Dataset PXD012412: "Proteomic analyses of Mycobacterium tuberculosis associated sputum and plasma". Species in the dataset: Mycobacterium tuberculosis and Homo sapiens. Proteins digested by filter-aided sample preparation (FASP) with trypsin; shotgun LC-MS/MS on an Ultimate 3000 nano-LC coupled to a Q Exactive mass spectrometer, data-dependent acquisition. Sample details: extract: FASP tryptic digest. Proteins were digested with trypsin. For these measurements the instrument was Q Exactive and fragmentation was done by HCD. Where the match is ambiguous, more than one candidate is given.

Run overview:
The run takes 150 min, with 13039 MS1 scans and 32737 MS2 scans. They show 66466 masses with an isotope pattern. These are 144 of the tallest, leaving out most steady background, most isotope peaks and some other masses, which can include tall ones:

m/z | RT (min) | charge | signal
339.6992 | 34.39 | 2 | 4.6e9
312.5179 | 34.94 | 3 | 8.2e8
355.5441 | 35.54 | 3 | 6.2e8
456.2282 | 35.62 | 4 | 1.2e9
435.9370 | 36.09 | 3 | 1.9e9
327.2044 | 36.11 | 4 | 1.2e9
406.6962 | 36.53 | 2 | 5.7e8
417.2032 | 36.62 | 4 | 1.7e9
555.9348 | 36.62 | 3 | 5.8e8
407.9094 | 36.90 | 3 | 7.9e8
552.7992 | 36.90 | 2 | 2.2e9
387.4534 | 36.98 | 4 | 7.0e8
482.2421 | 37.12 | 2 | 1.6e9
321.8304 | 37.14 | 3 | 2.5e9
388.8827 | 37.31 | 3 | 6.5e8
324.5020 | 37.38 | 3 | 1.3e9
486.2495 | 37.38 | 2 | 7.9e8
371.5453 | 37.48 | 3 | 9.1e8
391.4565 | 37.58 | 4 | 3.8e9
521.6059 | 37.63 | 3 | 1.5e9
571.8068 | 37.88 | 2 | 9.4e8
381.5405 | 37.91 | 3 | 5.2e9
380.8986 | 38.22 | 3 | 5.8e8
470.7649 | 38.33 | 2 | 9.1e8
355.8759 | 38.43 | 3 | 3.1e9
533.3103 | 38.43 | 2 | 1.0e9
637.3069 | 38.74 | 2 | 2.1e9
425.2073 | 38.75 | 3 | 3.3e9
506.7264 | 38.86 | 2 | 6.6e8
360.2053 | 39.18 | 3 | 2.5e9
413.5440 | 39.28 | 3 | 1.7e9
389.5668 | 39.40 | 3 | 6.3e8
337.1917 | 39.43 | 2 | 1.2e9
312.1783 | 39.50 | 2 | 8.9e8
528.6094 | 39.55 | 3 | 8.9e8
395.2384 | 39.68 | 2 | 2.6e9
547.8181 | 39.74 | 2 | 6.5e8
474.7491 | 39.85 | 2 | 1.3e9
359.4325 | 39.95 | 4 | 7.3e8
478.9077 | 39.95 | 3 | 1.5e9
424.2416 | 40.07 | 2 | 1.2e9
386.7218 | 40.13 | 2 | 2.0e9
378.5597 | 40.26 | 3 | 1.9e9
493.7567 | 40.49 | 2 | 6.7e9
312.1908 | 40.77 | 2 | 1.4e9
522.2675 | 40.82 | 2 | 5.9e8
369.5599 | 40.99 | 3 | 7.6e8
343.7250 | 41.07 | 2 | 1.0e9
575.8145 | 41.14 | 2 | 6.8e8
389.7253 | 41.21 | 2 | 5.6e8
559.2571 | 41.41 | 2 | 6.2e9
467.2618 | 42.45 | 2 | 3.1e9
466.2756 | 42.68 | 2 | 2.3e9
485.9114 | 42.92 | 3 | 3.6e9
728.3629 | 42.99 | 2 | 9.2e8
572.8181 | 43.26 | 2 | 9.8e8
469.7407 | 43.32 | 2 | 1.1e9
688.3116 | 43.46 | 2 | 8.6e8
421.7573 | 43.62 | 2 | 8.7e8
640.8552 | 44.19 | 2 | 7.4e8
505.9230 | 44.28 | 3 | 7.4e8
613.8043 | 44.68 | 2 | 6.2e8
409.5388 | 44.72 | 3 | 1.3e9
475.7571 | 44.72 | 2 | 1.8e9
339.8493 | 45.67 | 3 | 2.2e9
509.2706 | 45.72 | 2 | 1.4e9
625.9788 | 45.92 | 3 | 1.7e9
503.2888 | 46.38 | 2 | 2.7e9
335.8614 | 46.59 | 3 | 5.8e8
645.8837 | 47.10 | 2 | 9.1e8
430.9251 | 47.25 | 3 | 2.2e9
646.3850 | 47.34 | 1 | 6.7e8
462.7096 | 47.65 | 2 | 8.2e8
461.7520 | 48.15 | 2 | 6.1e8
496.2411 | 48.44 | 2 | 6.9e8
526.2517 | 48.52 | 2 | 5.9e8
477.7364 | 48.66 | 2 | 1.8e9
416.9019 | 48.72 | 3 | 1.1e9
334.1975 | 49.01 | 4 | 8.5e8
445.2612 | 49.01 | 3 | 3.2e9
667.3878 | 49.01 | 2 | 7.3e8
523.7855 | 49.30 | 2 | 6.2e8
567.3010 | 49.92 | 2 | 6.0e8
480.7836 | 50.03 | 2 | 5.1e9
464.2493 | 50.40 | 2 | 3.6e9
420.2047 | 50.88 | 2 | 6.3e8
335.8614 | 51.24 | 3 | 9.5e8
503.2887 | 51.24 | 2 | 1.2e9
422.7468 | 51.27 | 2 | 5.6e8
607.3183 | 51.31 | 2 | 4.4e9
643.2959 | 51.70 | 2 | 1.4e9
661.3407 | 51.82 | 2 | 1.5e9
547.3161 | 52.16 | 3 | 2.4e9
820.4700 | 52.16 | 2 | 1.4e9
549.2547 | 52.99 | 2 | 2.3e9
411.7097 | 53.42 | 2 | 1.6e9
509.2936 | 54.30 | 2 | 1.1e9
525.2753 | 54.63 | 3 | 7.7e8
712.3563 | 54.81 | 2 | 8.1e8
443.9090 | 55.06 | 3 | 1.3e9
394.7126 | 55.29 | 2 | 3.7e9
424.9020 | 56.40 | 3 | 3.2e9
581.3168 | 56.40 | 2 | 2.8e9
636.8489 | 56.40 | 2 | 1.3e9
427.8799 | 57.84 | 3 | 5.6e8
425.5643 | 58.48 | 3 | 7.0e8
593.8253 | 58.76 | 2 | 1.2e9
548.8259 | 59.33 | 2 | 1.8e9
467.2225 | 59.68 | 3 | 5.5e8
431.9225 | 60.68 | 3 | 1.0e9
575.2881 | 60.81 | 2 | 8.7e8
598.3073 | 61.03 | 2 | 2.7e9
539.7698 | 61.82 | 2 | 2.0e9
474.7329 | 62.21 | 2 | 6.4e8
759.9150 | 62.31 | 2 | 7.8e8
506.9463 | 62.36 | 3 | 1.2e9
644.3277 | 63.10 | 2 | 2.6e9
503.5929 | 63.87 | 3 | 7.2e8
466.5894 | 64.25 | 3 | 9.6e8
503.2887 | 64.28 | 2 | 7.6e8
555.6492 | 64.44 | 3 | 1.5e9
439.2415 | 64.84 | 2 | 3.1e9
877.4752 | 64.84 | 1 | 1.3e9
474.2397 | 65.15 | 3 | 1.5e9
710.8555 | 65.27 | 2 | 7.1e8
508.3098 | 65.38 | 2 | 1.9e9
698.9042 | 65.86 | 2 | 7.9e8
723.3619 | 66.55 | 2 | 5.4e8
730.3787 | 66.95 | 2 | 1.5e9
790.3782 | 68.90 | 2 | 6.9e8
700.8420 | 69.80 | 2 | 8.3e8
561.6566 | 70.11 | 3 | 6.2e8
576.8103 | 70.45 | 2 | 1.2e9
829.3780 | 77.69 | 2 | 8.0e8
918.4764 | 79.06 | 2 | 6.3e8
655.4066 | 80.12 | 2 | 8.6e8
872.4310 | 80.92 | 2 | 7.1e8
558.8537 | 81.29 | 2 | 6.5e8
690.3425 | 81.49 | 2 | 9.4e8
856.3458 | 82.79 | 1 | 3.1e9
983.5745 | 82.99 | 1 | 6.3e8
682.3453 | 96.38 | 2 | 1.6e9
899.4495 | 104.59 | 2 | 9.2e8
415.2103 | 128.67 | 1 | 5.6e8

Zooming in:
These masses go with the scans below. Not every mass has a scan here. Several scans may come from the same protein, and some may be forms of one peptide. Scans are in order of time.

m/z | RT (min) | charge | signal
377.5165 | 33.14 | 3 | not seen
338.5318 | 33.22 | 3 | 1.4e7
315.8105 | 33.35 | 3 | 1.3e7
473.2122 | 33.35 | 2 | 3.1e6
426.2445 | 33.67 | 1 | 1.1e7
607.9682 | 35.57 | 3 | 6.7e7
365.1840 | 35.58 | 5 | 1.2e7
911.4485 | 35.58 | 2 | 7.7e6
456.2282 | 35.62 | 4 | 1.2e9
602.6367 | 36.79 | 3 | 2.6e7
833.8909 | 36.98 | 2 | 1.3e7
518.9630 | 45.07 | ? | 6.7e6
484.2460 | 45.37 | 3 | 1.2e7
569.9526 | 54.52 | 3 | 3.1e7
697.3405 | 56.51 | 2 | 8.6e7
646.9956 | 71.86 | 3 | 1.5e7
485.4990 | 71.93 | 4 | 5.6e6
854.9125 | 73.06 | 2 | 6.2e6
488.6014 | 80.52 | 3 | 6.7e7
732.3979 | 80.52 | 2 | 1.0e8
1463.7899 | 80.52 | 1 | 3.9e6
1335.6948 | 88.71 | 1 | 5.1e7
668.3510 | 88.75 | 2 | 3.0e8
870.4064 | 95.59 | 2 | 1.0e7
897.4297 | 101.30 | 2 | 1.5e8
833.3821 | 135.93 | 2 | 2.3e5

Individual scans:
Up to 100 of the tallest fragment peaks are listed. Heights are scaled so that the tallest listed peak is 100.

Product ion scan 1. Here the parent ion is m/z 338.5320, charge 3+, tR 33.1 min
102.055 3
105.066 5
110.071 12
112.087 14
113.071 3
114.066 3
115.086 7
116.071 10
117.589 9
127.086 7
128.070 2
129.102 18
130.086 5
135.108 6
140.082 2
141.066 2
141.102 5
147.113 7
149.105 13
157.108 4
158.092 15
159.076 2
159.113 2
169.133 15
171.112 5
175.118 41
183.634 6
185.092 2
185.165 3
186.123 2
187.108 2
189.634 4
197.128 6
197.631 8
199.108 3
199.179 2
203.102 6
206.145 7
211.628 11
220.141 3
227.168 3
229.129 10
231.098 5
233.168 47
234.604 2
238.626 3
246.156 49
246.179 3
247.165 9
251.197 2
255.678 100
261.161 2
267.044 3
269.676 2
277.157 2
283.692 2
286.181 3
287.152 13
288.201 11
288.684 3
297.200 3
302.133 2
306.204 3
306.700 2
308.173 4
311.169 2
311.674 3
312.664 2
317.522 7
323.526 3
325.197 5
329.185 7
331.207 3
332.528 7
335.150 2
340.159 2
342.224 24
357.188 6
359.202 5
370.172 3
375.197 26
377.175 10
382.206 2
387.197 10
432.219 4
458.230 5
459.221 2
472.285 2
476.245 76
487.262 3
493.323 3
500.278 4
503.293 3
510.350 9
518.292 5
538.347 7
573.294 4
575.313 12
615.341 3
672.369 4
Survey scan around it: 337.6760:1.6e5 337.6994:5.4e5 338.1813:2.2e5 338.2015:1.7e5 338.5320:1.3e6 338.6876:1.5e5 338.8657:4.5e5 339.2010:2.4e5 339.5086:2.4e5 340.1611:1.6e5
Sequence: RK[+57.0215]PVTEAR, 50%; else [+57.0215]-RKPVTEAR, 25%; else other, 25%
Source protein: Lactotransferrin (LTF, P02788), if the peptide is right
Identified fragments for the first candidate:
- E immonium, 102.055
- R-NH3 immonium, 112.087
- y1-H2O, 157.108
- y1-NH3, 158.092
- y1, 175.118
- b3-NH3 2+, 211.628
- b3 2+, 220.141
- y2-NH3, 229.129
- y4 2+, 238.626
- y2, 246.156
- b4-NH3 2+, 261.161
- b4 2+, 269.676
- int(TEA), 302.133
- b2-NH3, 325.197
- prec-H2O 3+, 332.528
- b2, 342.224
- y3-H2O, 357.188
- y3, 375.197
- y4-H2O, 458.230
- y4-NH3, 459.221
- y4, 476.245
- a4, 510.350
- b4, 538.347
- y5, 575.313
- y6, 672.369

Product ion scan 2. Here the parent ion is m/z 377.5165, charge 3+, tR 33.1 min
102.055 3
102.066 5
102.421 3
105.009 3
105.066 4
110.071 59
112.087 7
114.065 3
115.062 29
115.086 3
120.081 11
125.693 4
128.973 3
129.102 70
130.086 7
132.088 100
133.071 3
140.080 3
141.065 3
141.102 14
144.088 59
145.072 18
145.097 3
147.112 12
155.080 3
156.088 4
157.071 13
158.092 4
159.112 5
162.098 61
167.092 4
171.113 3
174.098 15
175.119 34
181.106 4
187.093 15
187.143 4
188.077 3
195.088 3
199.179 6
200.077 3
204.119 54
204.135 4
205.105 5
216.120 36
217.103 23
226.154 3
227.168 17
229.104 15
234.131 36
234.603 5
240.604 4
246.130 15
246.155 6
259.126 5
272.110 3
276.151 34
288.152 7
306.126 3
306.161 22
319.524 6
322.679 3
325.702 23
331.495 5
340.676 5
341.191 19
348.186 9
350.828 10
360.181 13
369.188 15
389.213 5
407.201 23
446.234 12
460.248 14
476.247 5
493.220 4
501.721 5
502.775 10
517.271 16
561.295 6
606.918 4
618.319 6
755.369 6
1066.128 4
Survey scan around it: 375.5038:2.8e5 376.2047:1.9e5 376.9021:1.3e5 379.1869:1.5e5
Sequence: KSC[+57.0215]H[+57.0215]TAVDR, 25%; else KSC[+57.0215]HTAVD[+57.0215]R, 15%; else other, 60%
Source protein: Lactotransferrin (LTF, P02788), if the peptide is right
Identified fragments for the first candidate:
- H immonium, 110.071
- R-NH3 immonium, 112.087
- y1-NH3, 158.092
- y1, 175.119
- y6-H2O 2+, 369.188
- y3, 389.213
- y4, 460.248
- y8 2+, 501.721
- y5, 561.295
- y6, 755.369

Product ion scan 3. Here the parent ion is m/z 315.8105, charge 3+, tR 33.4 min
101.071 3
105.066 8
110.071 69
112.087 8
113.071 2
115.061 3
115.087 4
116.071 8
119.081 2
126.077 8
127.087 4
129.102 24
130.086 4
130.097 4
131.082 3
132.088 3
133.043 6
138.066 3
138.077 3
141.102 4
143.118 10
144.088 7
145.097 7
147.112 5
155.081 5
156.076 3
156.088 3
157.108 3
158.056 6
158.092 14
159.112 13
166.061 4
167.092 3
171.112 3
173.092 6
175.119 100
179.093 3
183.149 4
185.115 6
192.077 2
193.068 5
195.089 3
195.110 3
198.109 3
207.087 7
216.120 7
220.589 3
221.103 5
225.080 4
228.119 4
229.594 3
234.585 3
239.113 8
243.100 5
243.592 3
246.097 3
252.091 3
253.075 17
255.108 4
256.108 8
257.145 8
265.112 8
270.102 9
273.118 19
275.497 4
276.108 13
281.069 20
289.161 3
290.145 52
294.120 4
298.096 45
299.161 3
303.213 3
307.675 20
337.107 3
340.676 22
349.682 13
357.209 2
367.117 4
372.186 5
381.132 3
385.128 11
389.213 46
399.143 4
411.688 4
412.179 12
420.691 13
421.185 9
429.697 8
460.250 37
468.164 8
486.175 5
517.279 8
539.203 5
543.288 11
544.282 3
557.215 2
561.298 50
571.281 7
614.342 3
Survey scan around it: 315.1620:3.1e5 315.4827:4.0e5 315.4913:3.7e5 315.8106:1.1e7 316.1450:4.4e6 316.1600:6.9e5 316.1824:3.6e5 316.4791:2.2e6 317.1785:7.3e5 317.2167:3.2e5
Sequence: SC[+57.0215]HTAVDR, 99%
Source protein: Lactotransferrin (LTF, P02788)
Identified fragments:
- H immonium, 110.071
- R-NH3 immonium, 112.087
- C(cam) immonium, 133.043
- int(AV-CO), 143.118
- int(TA-CO), 145.097
- int(TA-H2O), 155.081
- y1-H2O, 157.108
- y1-NH3, 158.092
- int(AV), 171.112
- int(TA), 173.092
- y1, 175.119
- b3 2+, 193.068
- y3 2+, 195.110
- int(HT-H2O), 221.103
- b4-H2O 2+, 234.585
- int(HT), 239.113
- b4 2+, 243.592
- b5-H2O 2+, 270.102
- y2-NH3, 273.118
- y2, 290.145
- int(C[+57.0215]H), 298.096
- y6-H2O 2+, 340.676
- y6 2+, 349.682
- b3-H2O, 367.117
- y3-NH3, 372.186
- int(C[+57.0215]HT-H2O), 381.132
- b3, 385.128
- y3, 389.213
- int(C[+57.0215]HT), 399.143
- y7-H2O 2+, 420.691
- y7-NH3 2+, 421.185
- y7 2+, 429.697
- y4, 460.250
- b4-H2O, 468.164
- b4, 486.175
- b5-H2O, 539.203
- y5-H2O, 543.288
- b5, 557.215
- y5, 561.298

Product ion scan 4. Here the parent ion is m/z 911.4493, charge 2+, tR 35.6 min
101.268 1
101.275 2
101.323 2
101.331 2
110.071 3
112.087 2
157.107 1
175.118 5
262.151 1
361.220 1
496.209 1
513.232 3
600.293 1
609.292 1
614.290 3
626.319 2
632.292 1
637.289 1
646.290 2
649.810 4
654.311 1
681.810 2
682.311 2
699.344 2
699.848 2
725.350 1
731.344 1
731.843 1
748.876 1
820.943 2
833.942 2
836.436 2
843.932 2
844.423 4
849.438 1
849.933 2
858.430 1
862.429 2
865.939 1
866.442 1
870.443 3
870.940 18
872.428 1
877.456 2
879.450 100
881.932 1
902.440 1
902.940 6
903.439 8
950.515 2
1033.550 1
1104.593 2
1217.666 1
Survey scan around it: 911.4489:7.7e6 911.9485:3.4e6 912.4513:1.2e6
Sequence: RSC[+57.0215]HLAM[+15.9949]APNHAVVSR, 90%
Source protein: Lactotransferrin (LTF, P02788)
Identified fragments:
- H immonium, 110.071
- R-NH3 immonium, 112.087
- y1-H2O, 157.107
- y1, 175.118
- y2, 262.151
- y3, 361.220
- a5, 626.319
- b5-NH3, 637.289
- b11 2+, 646.290
- b5, 654.311
- b12 2+, 681.810
- b12 2+ isotope, 682.311
- b6, 725.350
- b13 2+, 731.344
- b13 2+ isotope, 731.843
- prec-CH4SO 2+, 879.450
- prec-H2O 2+, 902.440
- prec-NH3 2+, 902.940
- prec-NH3 2+ isotope, 903.439
- y9, 950.515
- y10-CH4SO, 1033.550
- y11-CH4SO, 1104.593
- y12-CH4SO, 1217.666

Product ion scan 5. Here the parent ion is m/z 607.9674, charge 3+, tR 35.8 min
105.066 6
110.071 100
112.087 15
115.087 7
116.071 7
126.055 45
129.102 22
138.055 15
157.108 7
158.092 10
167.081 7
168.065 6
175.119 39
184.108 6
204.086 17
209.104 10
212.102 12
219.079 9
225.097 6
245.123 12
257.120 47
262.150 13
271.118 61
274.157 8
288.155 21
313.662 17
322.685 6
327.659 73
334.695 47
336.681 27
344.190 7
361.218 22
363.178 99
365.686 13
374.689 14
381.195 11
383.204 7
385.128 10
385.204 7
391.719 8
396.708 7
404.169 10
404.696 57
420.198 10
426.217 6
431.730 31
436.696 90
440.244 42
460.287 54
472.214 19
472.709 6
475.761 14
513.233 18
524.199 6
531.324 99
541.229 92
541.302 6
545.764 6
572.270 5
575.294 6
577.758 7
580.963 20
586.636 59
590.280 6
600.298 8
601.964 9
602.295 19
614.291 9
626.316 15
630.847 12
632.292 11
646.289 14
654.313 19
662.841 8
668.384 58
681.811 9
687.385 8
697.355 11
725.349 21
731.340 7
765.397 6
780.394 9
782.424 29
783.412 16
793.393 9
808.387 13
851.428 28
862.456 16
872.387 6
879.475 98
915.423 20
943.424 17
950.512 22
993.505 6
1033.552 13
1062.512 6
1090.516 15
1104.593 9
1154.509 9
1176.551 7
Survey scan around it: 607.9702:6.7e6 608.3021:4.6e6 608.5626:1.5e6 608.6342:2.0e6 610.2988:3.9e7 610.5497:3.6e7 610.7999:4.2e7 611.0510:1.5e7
Same neutral mass as scan 4, at another charge and at about the same time. Recurring here: that scan's b6, b11 2+, b12 2+, b13 2+, y1, y2, y3 and y9.
Sequence: RSC[+57.0215]HLAM[+15.9949]APNHAVVSR, 99%
Source protein: Lactotransferrin (LTF, P02788)
Identified fragments:
- H immonium, 110.071
- R-NH3 immonium, 112.087
- y1-H2O, 157.108
- y1-NH3, 158.092
- y1, 175.119
- int(PN-CO), 184.108
- int(HA), 209.104
- int(PN), 212.102
- int(AM[+15.9949]), 219.079
- y2-NH3, 245.123
- y2, 262.150
- b4 2+, 271.118
- b5 2+, 327.659
- y6 2+, 334.695
- y3-NH3, 344.190
- y3, 361.218
- b6 2+, 363.178
- y7-NH3 2+, 383.204
- int(SC[+57.0215]H), 385.128
- y7 2+, 391.719
- b3, 404.169
- int(APNH), 420.198
- y8-NH3 2+, 431.730
- b7 2+, 436.696
- y8 2+, 440.244
- y4, 460.287
- b8 2+, 472.214
- y9 2+, 475.761
- a4, 513.233
- b4-NH3, 524.199
- y5, 531.324
- b4, 541.229
- b10 2+, 577.758
- prec-CH4SO 3+, 586.636
- prec-H2O 3+, 601.964
- prec-NH3 3+, 602.295
- a5, 626.316
- b11 2+, 646.289
- b5, 654.313
- y6, 668.384
- b12 2+, 681.811
- a6, 697.355
- b6, 725.349
- b13 2+, 731.340
- y7-NH3, 765.397
- y7, 782.424
- b7-CH4SO, 808.387
- y8-NH3, 862.456
- b7, 872.387
- y8, 879.475
- a8, 915.423
- b8, 943.424
- y9, 950.512
- y10-CH4SO, 1033.552
- b10-CH4SO, 1090.516
- y11-CH4SO, 1104.593
- b10, 1154.509

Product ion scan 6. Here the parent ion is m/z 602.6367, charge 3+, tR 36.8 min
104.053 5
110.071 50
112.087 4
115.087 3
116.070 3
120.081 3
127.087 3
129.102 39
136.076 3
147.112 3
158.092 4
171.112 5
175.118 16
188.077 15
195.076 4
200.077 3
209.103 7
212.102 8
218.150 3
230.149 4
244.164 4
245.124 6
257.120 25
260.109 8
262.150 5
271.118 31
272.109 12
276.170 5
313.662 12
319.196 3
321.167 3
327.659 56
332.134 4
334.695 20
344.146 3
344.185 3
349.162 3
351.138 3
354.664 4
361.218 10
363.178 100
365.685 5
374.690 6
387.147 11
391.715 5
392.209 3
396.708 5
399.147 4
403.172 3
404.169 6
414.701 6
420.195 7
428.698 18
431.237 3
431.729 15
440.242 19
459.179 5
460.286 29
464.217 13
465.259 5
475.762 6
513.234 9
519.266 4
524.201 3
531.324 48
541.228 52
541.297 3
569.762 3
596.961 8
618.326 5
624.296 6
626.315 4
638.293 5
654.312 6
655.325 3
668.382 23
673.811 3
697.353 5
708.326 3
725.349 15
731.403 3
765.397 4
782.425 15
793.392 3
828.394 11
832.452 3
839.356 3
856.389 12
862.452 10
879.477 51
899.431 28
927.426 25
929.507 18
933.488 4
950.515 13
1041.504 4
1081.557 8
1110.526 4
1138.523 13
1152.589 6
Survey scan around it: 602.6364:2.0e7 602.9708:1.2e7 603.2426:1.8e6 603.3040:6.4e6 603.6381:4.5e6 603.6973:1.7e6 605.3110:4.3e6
Relative to scan 5, the neutral mass is about 15.99 Da lighter. Recurring here: scan 5's y6, y6 2+, y7, y7 2+, y8, y8 2+, y9 and y9 2+. Shifted by that mass, divided by the ion's charge: scan 5's b7 to 856.389, b7 2+ to 428.698, b8 to 927.426, b8 2+ to 464.217, b10 to 1138.523.
Sequence: RSC[+57.0215]HLAMAPNHAVVSR, 99%
Source protein: Lactotransferrin (LTF, P02788)
Identified fragments:
- M immonium, 104.053
- H immonium, 110.071
- R-NH3 immonium, 112.087
- y1-NH3, 158.092
- int(AV), 171.112
- y1, 175.118
- int(HA), 209.103
- int(PN), 212.102
- y2-NH3, 245.124
- y2, 262.150
- b4 2+, 271.118
- b5 2+, 327.659
- y6 2+, 334.695
- int(PNH), 349.162
- b6-NH3 2+, 354.664
- y3, 361.218
- b6 2+, 363.178
- b3-NH3, 387.147
- y7 2+, 391.715
- b3, 404.169
- int(APNH), 420.195
- b7 2+, 428.698
- y8-H2O 2+, 431.237
- y8-NH3 2+, 431.729
- y8 2+, 440.242
- y4, 460.286
- b8 2+, 464.217
- y9 2+, 475.762
- a4, 513.234
- int(PNHAV), 519.266
- b4-NH3, 524.201
- y5, 531.324
- b4, 541.228
- b10 2+, 569.762
- prec-NH3 3+, 596.961
- a5, 626.315
- b11 2+, 638.293
- b5, 654.312
- y6, 668.382
- b12 2+, 673.811
- a6, 697.353
- b6-NH3, 708.326
- b6, 725.349
- y7-NH3, 765.397
- y7, 782.425
- a7, 828.394
- b7-NH3, 839.356
- b7, 856.389
- y8-NH3, 862.452
- y8, 879.477
- a8, 899.431
- b8, 927.426
- y9-NH3, 933.488
- y9, 950.515
- y10, 1081.557
- a10, 1110.526
- b10, 1138.523
- y11, 1152.589

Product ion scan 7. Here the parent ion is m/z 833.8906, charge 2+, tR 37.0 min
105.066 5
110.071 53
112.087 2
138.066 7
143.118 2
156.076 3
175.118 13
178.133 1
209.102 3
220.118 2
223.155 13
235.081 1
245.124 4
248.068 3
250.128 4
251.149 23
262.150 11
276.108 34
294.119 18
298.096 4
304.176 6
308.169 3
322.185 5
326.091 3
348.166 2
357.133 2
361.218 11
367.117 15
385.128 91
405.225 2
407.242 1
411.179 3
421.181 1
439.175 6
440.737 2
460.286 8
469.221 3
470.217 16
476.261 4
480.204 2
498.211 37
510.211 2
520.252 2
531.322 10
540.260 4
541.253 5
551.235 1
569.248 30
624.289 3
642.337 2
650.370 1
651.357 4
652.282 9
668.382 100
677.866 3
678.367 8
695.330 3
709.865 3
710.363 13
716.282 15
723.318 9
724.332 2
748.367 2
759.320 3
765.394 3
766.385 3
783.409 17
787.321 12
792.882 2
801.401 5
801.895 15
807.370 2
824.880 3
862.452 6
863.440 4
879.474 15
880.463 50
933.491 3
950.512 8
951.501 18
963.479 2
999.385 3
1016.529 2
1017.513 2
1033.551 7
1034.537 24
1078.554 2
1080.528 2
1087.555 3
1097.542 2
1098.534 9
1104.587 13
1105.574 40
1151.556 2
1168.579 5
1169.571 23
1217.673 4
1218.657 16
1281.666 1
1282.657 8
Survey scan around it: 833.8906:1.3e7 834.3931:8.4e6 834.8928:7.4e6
Relative to scan 5, this peptide measures about 155.11 Da lighter. Shared peaks include that scan's y1, y2, y3, y4, y5 and y6.
Sequence: SC[+57.0215]HLAM[+15.9949]APN[+0.9840]HAVVSR, 99%
Source protein: Lactotransferrin (LTF, P02788)
Identified fragments:
- H immonium, 110.071
- R-NH3 immonium, 112.087
- y1, 175.118
- int(HA), 209.102
- int(HL-CO), 223.155
- y2-NH3, 245.124
- b2, 248.068
- int(HL), 251.149
- y2, 262.150
- int(C[+57.0215]H), 298.096
- int(HAV), 308.169
- int(HLA), 322.185
- a3, 357.133
- y3, 361.218
- b3-H2O, 367.117
- b3, 385.128
- int(HAVV), 407.242
- int(C[+57.0215]HL), 411.179
- int(APN[+0.9840]H), 421.181
- y8 2+, 440.737
- y4, 460.286
- int(HLAM[+15.9949]), 469.221
- a4, 470.217
- b4-H2O, 480.204
- b4, 498.211
- int(PN[+0.9840]HAV), 520.252
- y5, 531.322
- y10-NH3 2+, 541.253
- b5-H2O, 551.235
- b5, 569.248
- y6-H2O, 650.370
- y6-NH3, 651.357
- b6-CH4SO, 652.282
- y6, 668.382
- y13 2+, 710.363
- b6, 716.282
- b7-CH4SO, 723.318
- a7, 759.320
- y7-H2O, 765.394
- y7-NH3, 766.385
- y7, 783.409
- b7, 787.321
- prec-CH4SO 2+, 801.895
- prec-H2O 2+, 824.880
- y8-H2O, 862.452
- y8-NH3, 863.440
- y8, 880.463
- y9-H2O, 933.491
- y9, 951.501
- y10-CH4SO, 1034.537
- y10-H2O, 1080.528
- y10, 1098.534
- y11-CH4SO, 1105.574
- y11-H2O, 1151.556
- y11, 1169.571
- y12-CH4SO, 1218.657
- y12, 1282.657

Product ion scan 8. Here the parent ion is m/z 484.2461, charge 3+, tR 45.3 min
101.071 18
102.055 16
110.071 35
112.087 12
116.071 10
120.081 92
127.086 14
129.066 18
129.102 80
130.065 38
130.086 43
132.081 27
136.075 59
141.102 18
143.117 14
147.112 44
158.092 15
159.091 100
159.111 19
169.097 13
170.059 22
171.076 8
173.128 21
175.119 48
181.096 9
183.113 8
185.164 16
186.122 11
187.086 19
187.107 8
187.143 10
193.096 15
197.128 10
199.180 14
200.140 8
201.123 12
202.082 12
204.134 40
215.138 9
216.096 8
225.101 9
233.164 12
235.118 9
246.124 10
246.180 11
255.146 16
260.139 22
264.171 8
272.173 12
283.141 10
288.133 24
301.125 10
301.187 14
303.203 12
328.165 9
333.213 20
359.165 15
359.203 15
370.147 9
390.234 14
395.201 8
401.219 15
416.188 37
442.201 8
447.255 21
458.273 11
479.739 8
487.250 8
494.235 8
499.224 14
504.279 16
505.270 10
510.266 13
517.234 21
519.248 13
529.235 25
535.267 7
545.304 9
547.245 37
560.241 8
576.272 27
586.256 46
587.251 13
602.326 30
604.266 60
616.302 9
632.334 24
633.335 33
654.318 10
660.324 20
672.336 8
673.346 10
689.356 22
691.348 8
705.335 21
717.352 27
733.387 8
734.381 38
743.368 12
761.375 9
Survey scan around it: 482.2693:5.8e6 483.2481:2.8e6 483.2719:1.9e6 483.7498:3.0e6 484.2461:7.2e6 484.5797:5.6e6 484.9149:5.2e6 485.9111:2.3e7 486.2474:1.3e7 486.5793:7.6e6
Sequence: [+57.0215]-RSDTSLTWNSVK, 65%; else RSD[+57.0215]TSLTWNSVK, 10%; else other, 25%
Source protein: Lactotransferrin (LTF, P02788), if the peptide is right
Identified fragments for the first candidate:
- R-NH3 immonium, 112.087
- y1-H2O, 129.102
- y1-NH3, 130.086
- y1, 147.112
- W immonium, 159.091
- y2, 246.180
- y3, 333.213
- int(LTW), 401.219
- b3, 416.188
- y4, 447.255
- b8-NH3 2+, 494.235
- b4-H2O, 499.224
- b4, 517.234
- a5, 576.272
- b5-H2O, 586.256
- b5, 604.266
- y5-NH3, 616.302
- y5, 633.335
- a6, 689.356
- b6, 717.352
- y6, 734.381

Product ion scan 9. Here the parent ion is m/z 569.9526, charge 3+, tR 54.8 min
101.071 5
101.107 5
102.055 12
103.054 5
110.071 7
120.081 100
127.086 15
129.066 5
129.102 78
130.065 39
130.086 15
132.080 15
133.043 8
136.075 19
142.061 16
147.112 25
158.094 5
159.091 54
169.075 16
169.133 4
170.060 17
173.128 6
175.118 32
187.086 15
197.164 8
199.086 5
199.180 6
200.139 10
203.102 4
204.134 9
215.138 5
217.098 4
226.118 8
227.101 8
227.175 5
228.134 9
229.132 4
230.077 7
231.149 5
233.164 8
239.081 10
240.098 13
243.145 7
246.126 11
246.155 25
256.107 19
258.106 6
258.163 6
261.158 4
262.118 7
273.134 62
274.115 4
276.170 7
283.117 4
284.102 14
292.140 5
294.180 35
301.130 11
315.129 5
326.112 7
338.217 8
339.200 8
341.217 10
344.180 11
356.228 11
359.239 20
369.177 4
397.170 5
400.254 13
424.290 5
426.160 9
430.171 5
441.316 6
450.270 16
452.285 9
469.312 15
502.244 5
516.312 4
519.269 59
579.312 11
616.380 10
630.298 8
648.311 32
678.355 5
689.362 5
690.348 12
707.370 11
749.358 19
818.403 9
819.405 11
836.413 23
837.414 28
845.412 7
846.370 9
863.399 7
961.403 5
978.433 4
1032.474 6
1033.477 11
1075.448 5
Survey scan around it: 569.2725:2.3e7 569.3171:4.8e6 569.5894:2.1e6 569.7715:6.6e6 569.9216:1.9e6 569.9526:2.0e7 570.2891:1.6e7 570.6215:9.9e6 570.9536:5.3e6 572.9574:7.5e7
Sequence: KNLLFNDNTEC[+57.0215]LAR, 99%
Source protein: Lactotransferrin (LTF, P02788)
Identified fragments:
- a1, 101.107
- E immonium, 102.055
- F immonium, 120.081
- C(cam) immonium, 133.043
- y1-NH3, 158.094
- y1, 175.118
- b2-NH3, 226.118
- y2-NH3, 229.132
- b2, 243.145
- y2, 246.155
- b3-H2O, 338.217
- b3-NH3, 339.200
- int(NLL), 341.217
- b3, 356.228
- y3, 359.239
- a4, 441.316
- b4-NH3, 452.285
- b4, 469.312
- y4-NH3, 502.244
- y4, 519.269
- b5, 616.380
- y5-H2O, 630.298
- y5, 648.311
- y6, 749.358
- y7-NH3, 846.370
- y7, 863.399
- y8-NH3, 961.403
- y8, 978.433
- y9-NH3, 1075.448

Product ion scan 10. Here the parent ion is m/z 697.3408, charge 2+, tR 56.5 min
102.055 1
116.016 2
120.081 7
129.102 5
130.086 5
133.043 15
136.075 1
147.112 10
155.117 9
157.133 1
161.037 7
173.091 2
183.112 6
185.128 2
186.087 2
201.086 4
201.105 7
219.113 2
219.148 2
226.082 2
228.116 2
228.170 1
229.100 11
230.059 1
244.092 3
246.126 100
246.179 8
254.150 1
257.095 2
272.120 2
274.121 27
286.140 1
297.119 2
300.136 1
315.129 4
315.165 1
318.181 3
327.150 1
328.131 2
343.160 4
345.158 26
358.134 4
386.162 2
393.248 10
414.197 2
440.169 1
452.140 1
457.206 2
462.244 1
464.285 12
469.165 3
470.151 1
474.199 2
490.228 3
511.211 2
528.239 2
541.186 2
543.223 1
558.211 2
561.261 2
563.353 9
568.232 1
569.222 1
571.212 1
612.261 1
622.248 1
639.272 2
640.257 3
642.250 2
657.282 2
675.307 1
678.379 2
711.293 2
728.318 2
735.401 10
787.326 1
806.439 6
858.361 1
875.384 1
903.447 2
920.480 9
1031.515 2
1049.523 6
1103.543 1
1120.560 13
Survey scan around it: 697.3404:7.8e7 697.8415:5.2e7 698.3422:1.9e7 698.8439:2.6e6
Sequence: C[+57.0215]LAENAGDVAFVK, 99%
Source protein: Lactotransferrin (LTF, P02788)
Identified fragments:
- E immonium, 102.055
- F immonium, 120.081
- y1-H2O, 129.102
- y1-NH3, 130.086
- a1, 133.043
- y1, 147.112
- int(LA-CO), 157.133
- int(AE-CO), 173.091
- int(LA), 185.128
- int(NA), 186.087
- int(AE), 201.086
- int(AF), 219.113
- int(EN-H2O), 226.082
- y2-H2O, 228.170
- int(EN), 244.092
- a2, 246.126
- y2, 246.179
- b2, 274.121
- int(DVA), 286.140
- int(AEN-H2O), 297.119
- int(AEN), 315.129
- int(VAF), 318.181
- b3-H2O, 327.150
- int(AGDV), 343.160
- b3, 345.158
- int(NAGD), 358.134
- int(AENA), 386.162
- y3, 393.248
- y4, 464.285
- b4, 474.199
- y5, 563.353
- b5-NH3, 571.212
- b6-NH3, 642.250
- y6, 678.379
- y7, 735.401
- y8, 806.439
- y9-NH3, 903.447
- y9, 920.480
- y10-H2O, 1031.515
- y10, 1049.523
- y11, 1120.560

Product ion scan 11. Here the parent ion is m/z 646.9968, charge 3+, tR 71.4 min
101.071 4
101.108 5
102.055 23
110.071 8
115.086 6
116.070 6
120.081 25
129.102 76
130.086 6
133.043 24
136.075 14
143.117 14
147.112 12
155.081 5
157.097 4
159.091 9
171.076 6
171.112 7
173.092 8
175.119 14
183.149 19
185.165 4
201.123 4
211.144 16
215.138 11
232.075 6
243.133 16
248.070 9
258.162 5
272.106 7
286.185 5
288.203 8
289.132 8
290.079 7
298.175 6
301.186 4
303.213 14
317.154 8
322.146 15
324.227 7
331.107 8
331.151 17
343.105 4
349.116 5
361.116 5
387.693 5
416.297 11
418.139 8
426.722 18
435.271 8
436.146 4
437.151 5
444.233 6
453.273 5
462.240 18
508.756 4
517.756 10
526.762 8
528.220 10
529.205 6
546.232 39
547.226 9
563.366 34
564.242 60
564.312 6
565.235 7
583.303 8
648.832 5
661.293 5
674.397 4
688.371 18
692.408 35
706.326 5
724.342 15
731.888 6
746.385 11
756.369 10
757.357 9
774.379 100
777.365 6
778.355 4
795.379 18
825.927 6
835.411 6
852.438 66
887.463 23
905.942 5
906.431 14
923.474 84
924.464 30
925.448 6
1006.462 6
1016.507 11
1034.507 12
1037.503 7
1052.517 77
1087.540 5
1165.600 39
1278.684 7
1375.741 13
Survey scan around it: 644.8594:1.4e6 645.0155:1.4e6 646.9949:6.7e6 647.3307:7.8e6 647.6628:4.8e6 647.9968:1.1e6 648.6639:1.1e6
Sequence: KC[+57.0215]STSPLLEAC[+57.0215]EFLRK, 99%
Source protein: Lactotransferrin (LTF, P02788)
Identified fragments:
- a1, 101.108
- E immonium, 102.055
- F immonium, 120.081
- y1-H2O, 129.102
- y1-NH3, 130.086
- C(cam) immonium, 133.043
- y1, 147.112
- int(PL-CO), 183.149
- int(PL), 211.144
- int(LE-CO), 215.138
- int(AC[+57.0215]), 232.075
- int(LE), 243.133
- int(C[+57.0215]S), 248.070
- b2-NH3, 272.106
- y2-NH3, 286.185
- b2, 289.132
- int(C[+57.0215]E), 290.079
- int(SPL), 298.175
- y2, 303.213
- b6-H2O 2+, 322.146
- int(PLL), 324.227
- int(C[+57.0215]ST-H2O), 331.107
- b6 2+, 331.151
- int(EAC[+57.0215]-H2O), 343.105
- int(C[+57.0215]ST), 349.116
- int(EAC[+57.0215]), 361.116
- b7 2+, 387.693
- y3, 416.297
- y6 2+, 426.722
- int(C[+57.0215]STS), 436.146
- int(C[+57.0215]EF), 437.151
- b8 2+, 444.233
- int(PLLE), 453.273
- y7 2+, 462.240
- b9 2+, 508.756
- y8-H2O 2+, 517.756
- y8 2+, 526.762
- b5-H2O, 546.232
- y4, 563.366
- b5, 564.242
- y9 2+, 583.303
- b6, 661.293
- y5-H2O, 674.397
- y11 2+, 688.371
- y5, 692.408
- y12 2+, 731.888
- a7, 746.385
- b7-H2O, 756.369
- b7-NH3, 757.357
- b7, 774.379
- y14 2+, 825.927
- y6-NH3, 835.411
- y6, 852.438
- b8, 887.463
- y15 2+, 905.942
- y7, 923.474
- b9, 1016.507
- y8-H2O, 1034.507
- y8, 1052.517
- b10, 1087.540
- y9, 1165.600
- y10, 1278.684
- y11, 1375.741

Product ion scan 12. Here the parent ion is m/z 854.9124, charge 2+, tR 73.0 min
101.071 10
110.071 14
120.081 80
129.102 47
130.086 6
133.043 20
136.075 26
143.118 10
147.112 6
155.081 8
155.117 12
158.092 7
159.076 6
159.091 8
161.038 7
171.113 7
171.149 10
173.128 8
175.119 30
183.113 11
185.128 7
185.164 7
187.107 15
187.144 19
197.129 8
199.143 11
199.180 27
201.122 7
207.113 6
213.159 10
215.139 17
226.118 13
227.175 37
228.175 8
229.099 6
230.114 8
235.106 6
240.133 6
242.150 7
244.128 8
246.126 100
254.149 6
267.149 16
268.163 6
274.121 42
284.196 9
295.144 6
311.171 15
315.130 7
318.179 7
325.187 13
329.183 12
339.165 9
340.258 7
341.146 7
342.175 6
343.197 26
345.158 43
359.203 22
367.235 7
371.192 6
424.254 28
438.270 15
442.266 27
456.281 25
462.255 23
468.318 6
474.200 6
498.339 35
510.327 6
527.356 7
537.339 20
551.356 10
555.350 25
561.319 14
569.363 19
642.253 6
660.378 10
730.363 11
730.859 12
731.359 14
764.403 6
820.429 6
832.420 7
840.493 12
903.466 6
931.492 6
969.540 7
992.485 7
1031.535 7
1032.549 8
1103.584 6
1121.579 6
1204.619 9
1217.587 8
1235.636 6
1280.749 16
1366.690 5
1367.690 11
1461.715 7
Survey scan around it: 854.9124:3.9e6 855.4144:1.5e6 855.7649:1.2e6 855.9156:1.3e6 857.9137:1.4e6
Against scan 10, this peptide measures about 315.14 Da heavier. Shared peaks include scan 10's b2, b3 and b4. Shifted by that mass: scan 10's y1 to 462.255 (y4 here), y2 to 561.319 (y5 here), y8 to 1121.579 (y11 here).
Sequence: C[+57.0215]LAENAGDVAFVKDVT, 90%
Source protein: Lactotransferrin (LTF, P02788)
Identified fragments:
- F immonium, 120.081
- a1, 133.043
- y2-H2O, 201.122
- a2, 246.126
- b2, 274.121
- int(AEN), 315.130
- int(VAF), 318.179
- int(VKD), 343.197
- b3, 345.158
- int(VKDV), 442.266
- y4, 462.255
- b4, 474.200
- y5, 561.319
- b6-NH3, 642.253
- y11, 1121.579

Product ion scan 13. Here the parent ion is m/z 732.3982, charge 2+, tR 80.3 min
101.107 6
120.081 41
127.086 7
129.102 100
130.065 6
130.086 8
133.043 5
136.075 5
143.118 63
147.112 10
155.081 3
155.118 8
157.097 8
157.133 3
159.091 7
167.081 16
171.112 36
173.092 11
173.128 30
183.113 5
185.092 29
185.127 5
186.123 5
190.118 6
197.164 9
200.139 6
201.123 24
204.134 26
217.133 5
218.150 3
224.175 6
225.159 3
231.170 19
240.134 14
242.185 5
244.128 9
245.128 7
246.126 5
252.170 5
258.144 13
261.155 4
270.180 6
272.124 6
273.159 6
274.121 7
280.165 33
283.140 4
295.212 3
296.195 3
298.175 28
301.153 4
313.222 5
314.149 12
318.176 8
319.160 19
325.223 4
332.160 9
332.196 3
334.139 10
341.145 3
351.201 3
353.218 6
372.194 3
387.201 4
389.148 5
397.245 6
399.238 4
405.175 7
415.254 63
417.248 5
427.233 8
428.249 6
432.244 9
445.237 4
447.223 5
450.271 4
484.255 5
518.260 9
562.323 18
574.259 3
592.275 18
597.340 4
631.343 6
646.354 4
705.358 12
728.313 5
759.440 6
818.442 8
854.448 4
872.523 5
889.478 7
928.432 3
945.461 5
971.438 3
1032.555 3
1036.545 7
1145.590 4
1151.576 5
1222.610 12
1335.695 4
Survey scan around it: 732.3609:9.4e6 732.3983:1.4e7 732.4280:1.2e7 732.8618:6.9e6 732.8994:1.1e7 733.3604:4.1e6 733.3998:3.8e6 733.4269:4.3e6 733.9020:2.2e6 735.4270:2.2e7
Sequence: KLADFALLC[+57.0215]LDGK, 99%
Source protein: Lactotransferrin (LTF, P02788)
Identified fragments:
- a1, 101.107
- F immonium, 120.081
- y1-H2O, 129.102
- y1-NH3, 130.086
- C(cam) immonium, 133.043
- y1, 147.112
- y2-H2O, 186.123
- y2, 204.134
- b2-H2O, 224.175
- b2-NH3, 225.159
- b2, 242.185
- b3-H2O, 295.212
- b3-NH3, 296.195
- y3-H2O, 301.153
- b3, 313.222
- y3, 319.160
- int(FAL), 332.196
- int(ADF), 334.139
- int(C[+57.0215]LD), 389.148
- int(ADFA), 405.175
- b4, 428.249
- y4, 432.244
- int(LADF), 447.223
- y5-H2O, 574.259
- y5, 592.275
- b6, 646.354
- y6, 705.358
- b7, 759.440
- y7, 818.442
- b8, 872.523
- y8, 889.478
- b9, 1032.555
- y9, 1036.545
- y10, 1151.576
- y11, 1222.610
- y12, 1335.695

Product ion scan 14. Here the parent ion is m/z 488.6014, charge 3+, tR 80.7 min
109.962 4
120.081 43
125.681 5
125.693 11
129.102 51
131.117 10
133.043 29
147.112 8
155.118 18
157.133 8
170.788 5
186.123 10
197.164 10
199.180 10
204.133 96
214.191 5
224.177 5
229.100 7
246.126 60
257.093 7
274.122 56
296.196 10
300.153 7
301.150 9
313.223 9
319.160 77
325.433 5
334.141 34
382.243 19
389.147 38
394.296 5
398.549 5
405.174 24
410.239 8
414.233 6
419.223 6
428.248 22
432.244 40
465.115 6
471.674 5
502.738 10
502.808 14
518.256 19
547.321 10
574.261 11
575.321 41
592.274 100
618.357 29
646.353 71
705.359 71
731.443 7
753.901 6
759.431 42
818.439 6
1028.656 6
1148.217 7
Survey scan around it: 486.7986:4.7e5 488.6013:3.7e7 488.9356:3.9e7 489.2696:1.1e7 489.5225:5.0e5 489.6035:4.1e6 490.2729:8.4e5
Same neutral mass as scan 13, at another charge and at about the same time. The peaks in common include scan 13's b7, y1, y2, y3, y4, y5, y6 and y7.
Sequence: KLADFALLC[+57.0215]LDGK, 99%
Source protein: Lactotransferrin (LTF, P02788)
Identified fragments:
- F immonium, 120.081
- y1-H2O, 129.102
- C(cam) immonium, 133.043
- y1, 147.112
- y2-H2O, 186.123
- y2, 204.133
- a2, 214.191
- b2-H2O, 224.177
- int(LC[+57.0215]-CO), 246.126
- int(LC[+57.0215]), 274.122
- b3-NH3, 296.196
- int(LAD), 300.153
- y3-H2O, 301.150
- b3, 313.223
- y3, 319.160
- int(ADF), 334.141
- int(C[+57.0215]LD), 389.147
- int(ADFA), 405.174
- b4-H2O, 410.239
- y4-H2O, 414.233
- b4, 428.248
- y4, 432.244
- a5, 547.321
- y5-H2O, 574.261
- b5, 575.321
- y5, 592.274
- a6, 618.357
- b6, 646.353
- y6, 705.359
- a7, 731.443
- b7, 759.431
- y7, 818.439

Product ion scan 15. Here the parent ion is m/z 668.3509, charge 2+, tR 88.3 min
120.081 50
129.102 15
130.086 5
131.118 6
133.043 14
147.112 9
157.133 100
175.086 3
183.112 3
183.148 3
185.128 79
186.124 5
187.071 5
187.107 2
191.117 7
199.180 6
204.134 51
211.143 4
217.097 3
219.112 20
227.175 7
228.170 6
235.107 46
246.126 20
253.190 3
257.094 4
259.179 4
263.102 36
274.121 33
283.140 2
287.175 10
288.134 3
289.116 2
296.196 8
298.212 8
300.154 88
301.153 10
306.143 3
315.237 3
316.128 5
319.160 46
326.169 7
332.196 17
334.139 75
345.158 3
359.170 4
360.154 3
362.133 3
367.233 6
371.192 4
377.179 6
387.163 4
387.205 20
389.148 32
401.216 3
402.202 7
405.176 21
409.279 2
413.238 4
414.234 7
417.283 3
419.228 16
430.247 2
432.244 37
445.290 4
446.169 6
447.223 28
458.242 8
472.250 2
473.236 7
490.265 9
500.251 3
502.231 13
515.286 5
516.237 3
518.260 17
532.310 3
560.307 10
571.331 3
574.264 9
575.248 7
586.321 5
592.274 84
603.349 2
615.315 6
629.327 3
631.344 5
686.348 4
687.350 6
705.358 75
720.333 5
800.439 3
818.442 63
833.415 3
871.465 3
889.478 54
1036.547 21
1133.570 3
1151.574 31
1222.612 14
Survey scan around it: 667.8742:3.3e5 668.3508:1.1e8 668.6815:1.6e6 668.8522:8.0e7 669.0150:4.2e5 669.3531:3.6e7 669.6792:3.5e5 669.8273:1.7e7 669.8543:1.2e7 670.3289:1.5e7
Compared with scan 13, the neutral mass is about 128.09 Da lighter. Shared peaks include scan 13's y4, y5, y6, y7, y8, y9, y10 and y11. Shifted by that mass: that scan's b3 to 185.128 (b2 here), b4 to 300.154 (b3 here), b6 to 518.260 (b5 here), b7 to 631.344 (b6 here).
Sequence: LADFALLC[+57.0215]LDGK, 99%
Source protein: Lactotransferrin (LTF, P02788)
Identified fragments:
- F immonium, 120.081
- y1-H2O, 129.102
- y1-NH3, 130.086
- C(cam) immonium, 133.043
- y1, 147.112
- a2, 157.133
- b2, 185.128
- y2-H2O, 186.124
- int(AD), 187.071
- y2-NH3, 187.107
- int(FA-CO), 191.117
- int(LL-CO), 199.180
- y2, 204.134
- int(FA), 219.112
- int(LL), 227.175
- int(DF-CO), 235.107
- int(LC[+57.0215]-CO), 246.126
- int(DF), 263.102
- int(LC[+57.0215]), 274.121
- int(ALL), 298.212
- b3, 300.154
- y3-H2O, 301.153
- y3, 319.160
- int(FAL), 332.196
- int(ADF), 334.139
- int(LLC[+57.0215]), 387.205
- int(C[+57.0215]LD), 389.148
- int(ADFA), 405.176
- y4-H2O, 414.234
- a4, 419.228
- y4, 432.244
- int(C[+57.0215]LDG), 446.169
- b4, 447.223
- int(ALLC[+57.0215]), 458.242
- a5, 490.265
- b5-H2O, 500.251
- int(LC[+57.0215]LD), 502.231
- b5, 518.260
- y5-H2O, 574.264
- y5-NH3, 575.248
- y5, 592.274
- a6, 603.349
- b6, 631.344
- y6-H2O, 687.350
- y6, 705.358
- y7-H2O, 800.439
- y7, 818.442
- y8-H2O, 871.465
- y8, 889.478
- y9, 1036.547
- y10-H2O, 1133.570
- y10, 1151.574
- y11, 1222.612

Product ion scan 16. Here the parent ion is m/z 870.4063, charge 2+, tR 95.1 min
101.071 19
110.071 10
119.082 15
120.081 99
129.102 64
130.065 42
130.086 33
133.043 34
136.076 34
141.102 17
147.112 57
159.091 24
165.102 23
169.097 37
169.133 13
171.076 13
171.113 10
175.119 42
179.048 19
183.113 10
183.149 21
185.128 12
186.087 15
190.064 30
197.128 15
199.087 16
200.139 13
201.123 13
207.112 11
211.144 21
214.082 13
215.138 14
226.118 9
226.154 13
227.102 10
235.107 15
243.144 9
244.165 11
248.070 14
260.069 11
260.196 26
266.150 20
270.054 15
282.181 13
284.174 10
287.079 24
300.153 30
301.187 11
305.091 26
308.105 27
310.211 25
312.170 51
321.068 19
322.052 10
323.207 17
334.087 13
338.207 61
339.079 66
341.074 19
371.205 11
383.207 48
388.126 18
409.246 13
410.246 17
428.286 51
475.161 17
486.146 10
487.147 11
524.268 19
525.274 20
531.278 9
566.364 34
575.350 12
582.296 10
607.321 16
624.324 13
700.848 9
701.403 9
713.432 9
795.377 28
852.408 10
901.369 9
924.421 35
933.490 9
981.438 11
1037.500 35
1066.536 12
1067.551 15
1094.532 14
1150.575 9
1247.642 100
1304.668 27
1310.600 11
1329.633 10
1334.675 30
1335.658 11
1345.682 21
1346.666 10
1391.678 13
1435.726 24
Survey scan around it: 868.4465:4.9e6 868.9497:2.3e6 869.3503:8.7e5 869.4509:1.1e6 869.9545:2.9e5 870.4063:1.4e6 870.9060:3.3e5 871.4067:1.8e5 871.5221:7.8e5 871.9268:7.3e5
Sequence: unidentified

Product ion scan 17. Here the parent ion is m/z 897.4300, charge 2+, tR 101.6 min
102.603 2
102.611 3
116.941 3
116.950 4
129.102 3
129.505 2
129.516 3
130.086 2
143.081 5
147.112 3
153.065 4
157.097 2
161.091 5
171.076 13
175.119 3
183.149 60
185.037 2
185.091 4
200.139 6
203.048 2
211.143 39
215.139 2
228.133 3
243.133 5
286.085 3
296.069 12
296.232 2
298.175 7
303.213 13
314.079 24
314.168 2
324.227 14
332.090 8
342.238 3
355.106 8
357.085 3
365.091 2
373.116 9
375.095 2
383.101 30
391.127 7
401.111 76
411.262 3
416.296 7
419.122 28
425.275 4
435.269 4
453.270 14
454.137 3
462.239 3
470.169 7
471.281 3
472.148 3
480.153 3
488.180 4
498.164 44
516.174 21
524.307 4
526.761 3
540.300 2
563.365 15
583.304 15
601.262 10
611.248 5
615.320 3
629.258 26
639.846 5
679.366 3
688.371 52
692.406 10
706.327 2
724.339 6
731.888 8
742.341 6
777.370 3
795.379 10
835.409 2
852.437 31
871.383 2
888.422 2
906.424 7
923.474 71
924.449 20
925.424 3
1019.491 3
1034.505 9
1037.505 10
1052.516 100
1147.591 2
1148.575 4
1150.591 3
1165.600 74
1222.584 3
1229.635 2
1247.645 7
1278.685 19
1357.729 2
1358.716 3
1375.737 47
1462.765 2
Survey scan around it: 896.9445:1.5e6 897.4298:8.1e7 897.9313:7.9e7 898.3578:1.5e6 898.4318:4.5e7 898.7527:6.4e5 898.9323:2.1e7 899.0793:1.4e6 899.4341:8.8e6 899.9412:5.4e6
Against scan 11, the neutral mass is about 145.12 Da lighter. The peaks in common include scan 11's y8, y8 2+, y9, y9 2+, y10, y11, y11 2+ and y12 2+. Shifted by that mass: scan 11's b5 to 419.122 (b4 here), b6 to 516.174 (b5 here), b7 to 629.258 (b6 here), b8 to 742.341 (b7 here), b9 to 871.383 (b8 here).
Sequence: C[+39.9949]STSPLLEAC[+57.0215]EFLRK, 70%; else other, 30%
Source protein: Lactotransferrin (LTF, P02788), if the peptide is right
Identified fragments:
- y1-H2O, 129.102
- y1-NH3, 130.086
- y1, 147.112
- int(SP-CO), 157.097
- int(PL-CO), 183.149
- int(SP), 185.091
- a2, 203.048
- int(PL), 211.143
- int(LE-CO), 215.139
- int(LE), 243.133
- int(SPL), 298.175
- y2, 303.213
- b3-H2O, 314.079
- int(LEA), 314.168
- int(PLL), 324.227
- b3, 332.090
- a4, 391.127
- b4-H2O, 401.111
- int(SPLL), 411.262
- y3, 416.296
- b4, 419.122
- int(PLLE), 453.270
- y7 2+, 462.239
- a5, 488.180
- b5-H2O, 498.164
- b5, 516.174
- int(PLLEA), 524.307
- y8 2+, 526.761
- y4, 563.365
- y9 2+, 583.304
- a6, 601.262
- b6-H2O, 611.248
- b6, 629.258
- y10 2+, 639.846
- y11-H2O 2+, 679.366
- y11 2+, 688.371
- y5, 692.406
- y12 2+, 731.888
- b7, 742.341
- y6-NH3, 835.409
- y6, 852.437
- b8, 871.383
- prec-H2O 2+, 888.422
- y7, 923.474
- y8-H2O, 1034.505
- y8, 1052.516
- y9-H2O, 1147.591
- y9-NH3, 1148.575
- y9, 1165.600
- y10, 1278.685
- y11-H2O, 1357.729
- y11-NH3, 1358.716
- y11, 1375.737
- y12, 1462.765

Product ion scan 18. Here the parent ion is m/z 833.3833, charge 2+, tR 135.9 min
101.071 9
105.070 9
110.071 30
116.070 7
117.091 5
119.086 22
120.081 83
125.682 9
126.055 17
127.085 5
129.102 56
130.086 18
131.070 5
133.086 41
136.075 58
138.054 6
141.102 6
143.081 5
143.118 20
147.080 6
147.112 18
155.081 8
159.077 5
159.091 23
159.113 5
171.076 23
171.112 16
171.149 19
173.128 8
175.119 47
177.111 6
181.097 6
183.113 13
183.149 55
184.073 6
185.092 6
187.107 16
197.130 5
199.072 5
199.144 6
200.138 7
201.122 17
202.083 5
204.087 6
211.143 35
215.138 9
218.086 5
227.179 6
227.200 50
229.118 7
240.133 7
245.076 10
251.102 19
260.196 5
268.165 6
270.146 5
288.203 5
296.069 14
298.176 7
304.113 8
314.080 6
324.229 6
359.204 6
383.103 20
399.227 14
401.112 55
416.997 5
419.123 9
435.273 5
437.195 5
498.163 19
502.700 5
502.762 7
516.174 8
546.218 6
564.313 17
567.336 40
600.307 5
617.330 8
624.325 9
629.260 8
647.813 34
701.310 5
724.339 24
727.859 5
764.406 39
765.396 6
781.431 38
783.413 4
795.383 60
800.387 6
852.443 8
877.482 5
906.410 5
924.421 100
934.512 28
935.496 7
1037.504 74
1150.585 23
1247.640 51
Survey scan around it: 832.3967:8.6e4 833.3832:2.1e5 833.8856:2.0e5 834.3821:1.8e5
Sequence: C[+39.9949]STSPLLEAC[+57.0215]EFLR, 70%; else other, 30%
Source protein: Lactotransferrin (LTF, P02788), if the peptide is right
Identified fragments:
- F immonium, 120.081
- y1, 175.119
- y2, 288.203
- int(SPL), 298.176
- b3-H2O, 314.080
- int(PLL), 324.229
- b4-H2O, 401.112
- b4, 419.123
- y3, 435.273
- b5-H2O, 498.163
- b5, 516.174
- y4, 564.313
- y10 2+, 624.325
- b6, 629.260
- y5, 724.339
- y6, 795.383
- y7-H2O, 906.410
- y7, 924.421
- y8, 1037.504
- y9, 1150.585
- y10, 1247.640

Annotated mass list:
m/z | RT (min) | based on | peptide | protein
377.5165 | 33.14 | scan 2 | KSC[+57.0215]H[+57.0215]TAVDR (only a guess) | LTF, if the peptide is right
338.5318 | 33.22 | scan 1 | RK[+57.0215]PVTEAR (uncertain) | LTF, if the peptide is right
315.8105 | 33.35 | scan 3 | SC[+57.0215]HTAVDR | LTF
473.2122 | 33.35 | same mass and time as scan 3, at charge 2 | SC[+57.0215]HTAVDR | LTF
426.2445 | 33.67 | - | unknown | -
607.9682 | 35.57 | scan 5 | RSC[+57.0215]HLAM[+15.9949]APNHAVVSR | LTF
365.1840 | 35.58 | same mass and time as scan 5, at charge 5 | RSC[+57.0215]HLAM[+15.9949]APNHAVVSR | LTF
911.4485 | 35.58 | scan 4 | RSC[+57.0215]HLAM[+15.9949]APNHAVVSR | LTF
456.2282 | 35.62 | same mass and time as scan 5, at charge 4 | RSC[+57.0215]HLAM[+15.9949]APNHAVVSR | LTF
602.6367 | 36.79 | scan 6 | RSC[+57.0215]HLAMAPNHAVVSR | LTF
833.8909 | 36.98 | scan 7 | SC[+57.0215]HLAM[+15.9949]APN[+0.9840]HAVVSR | LTF
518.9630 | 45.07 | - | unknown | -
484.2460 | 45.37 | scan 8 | [+57.0215]-RSDTSLTWNSVK (uncertain) | LTF, if the peptide is right
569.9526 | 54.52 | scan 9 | KNLLFNDNTEC[+57.0215]LAR | LTF
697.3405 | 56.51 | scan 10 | C[+57.0215]LAENAGDVAFVK | LTF
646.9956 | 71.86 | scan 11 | KC[+57.0215]STSPLLEAC[+57.0215]EFLRK | LTF
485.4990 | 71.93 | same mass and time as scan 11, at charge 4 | KC[+57.0215]STSPLLEAC[+57.0215]EFLRK | LTF
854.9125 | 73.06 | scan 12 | C[+57.0215]LAENAGDVAFVKDVT | LTF
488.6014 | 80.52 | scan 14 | KLADFALLC[+57.0215]LDGK | LTF
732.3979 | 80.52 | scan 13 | KLADFALLC[+57.0215]LDGK | LTF
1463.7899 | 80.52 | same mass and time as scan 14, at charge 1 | KLADFALLC[+57.0215]LDGK | LTF
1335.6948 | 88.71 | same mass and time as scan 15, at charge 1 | LADFALLC[+57.0215]LDGK | LTF
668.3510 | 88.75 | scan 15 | LADFALLC[+57.0215]LDGK | LTF
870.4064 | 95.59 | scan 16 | unknown | -
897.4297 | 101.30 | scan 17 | C[+39.9949]STSPLLEAC[+57.0215]EFLRK (uncertain) | LTF, if the peptide is right
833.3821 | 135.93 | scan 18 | C[+39.9949]STSPLLEAC[+57.0215]EFLR (uncertain) | LTF, if the peptide is right

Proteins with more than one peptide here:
- Scans 3, 4, 5, 6, 7, 9, 10, 11, 12, 13, 14 and 15: 9 peptides of Lactotransferrin (LTF, P02788). These scans cover residues 477-484, 553-568, 586-598, 606-621, 658-671 and 695-710 of its 710 residues. Scans 1, 2, 8, 17 and 18 may belong here too.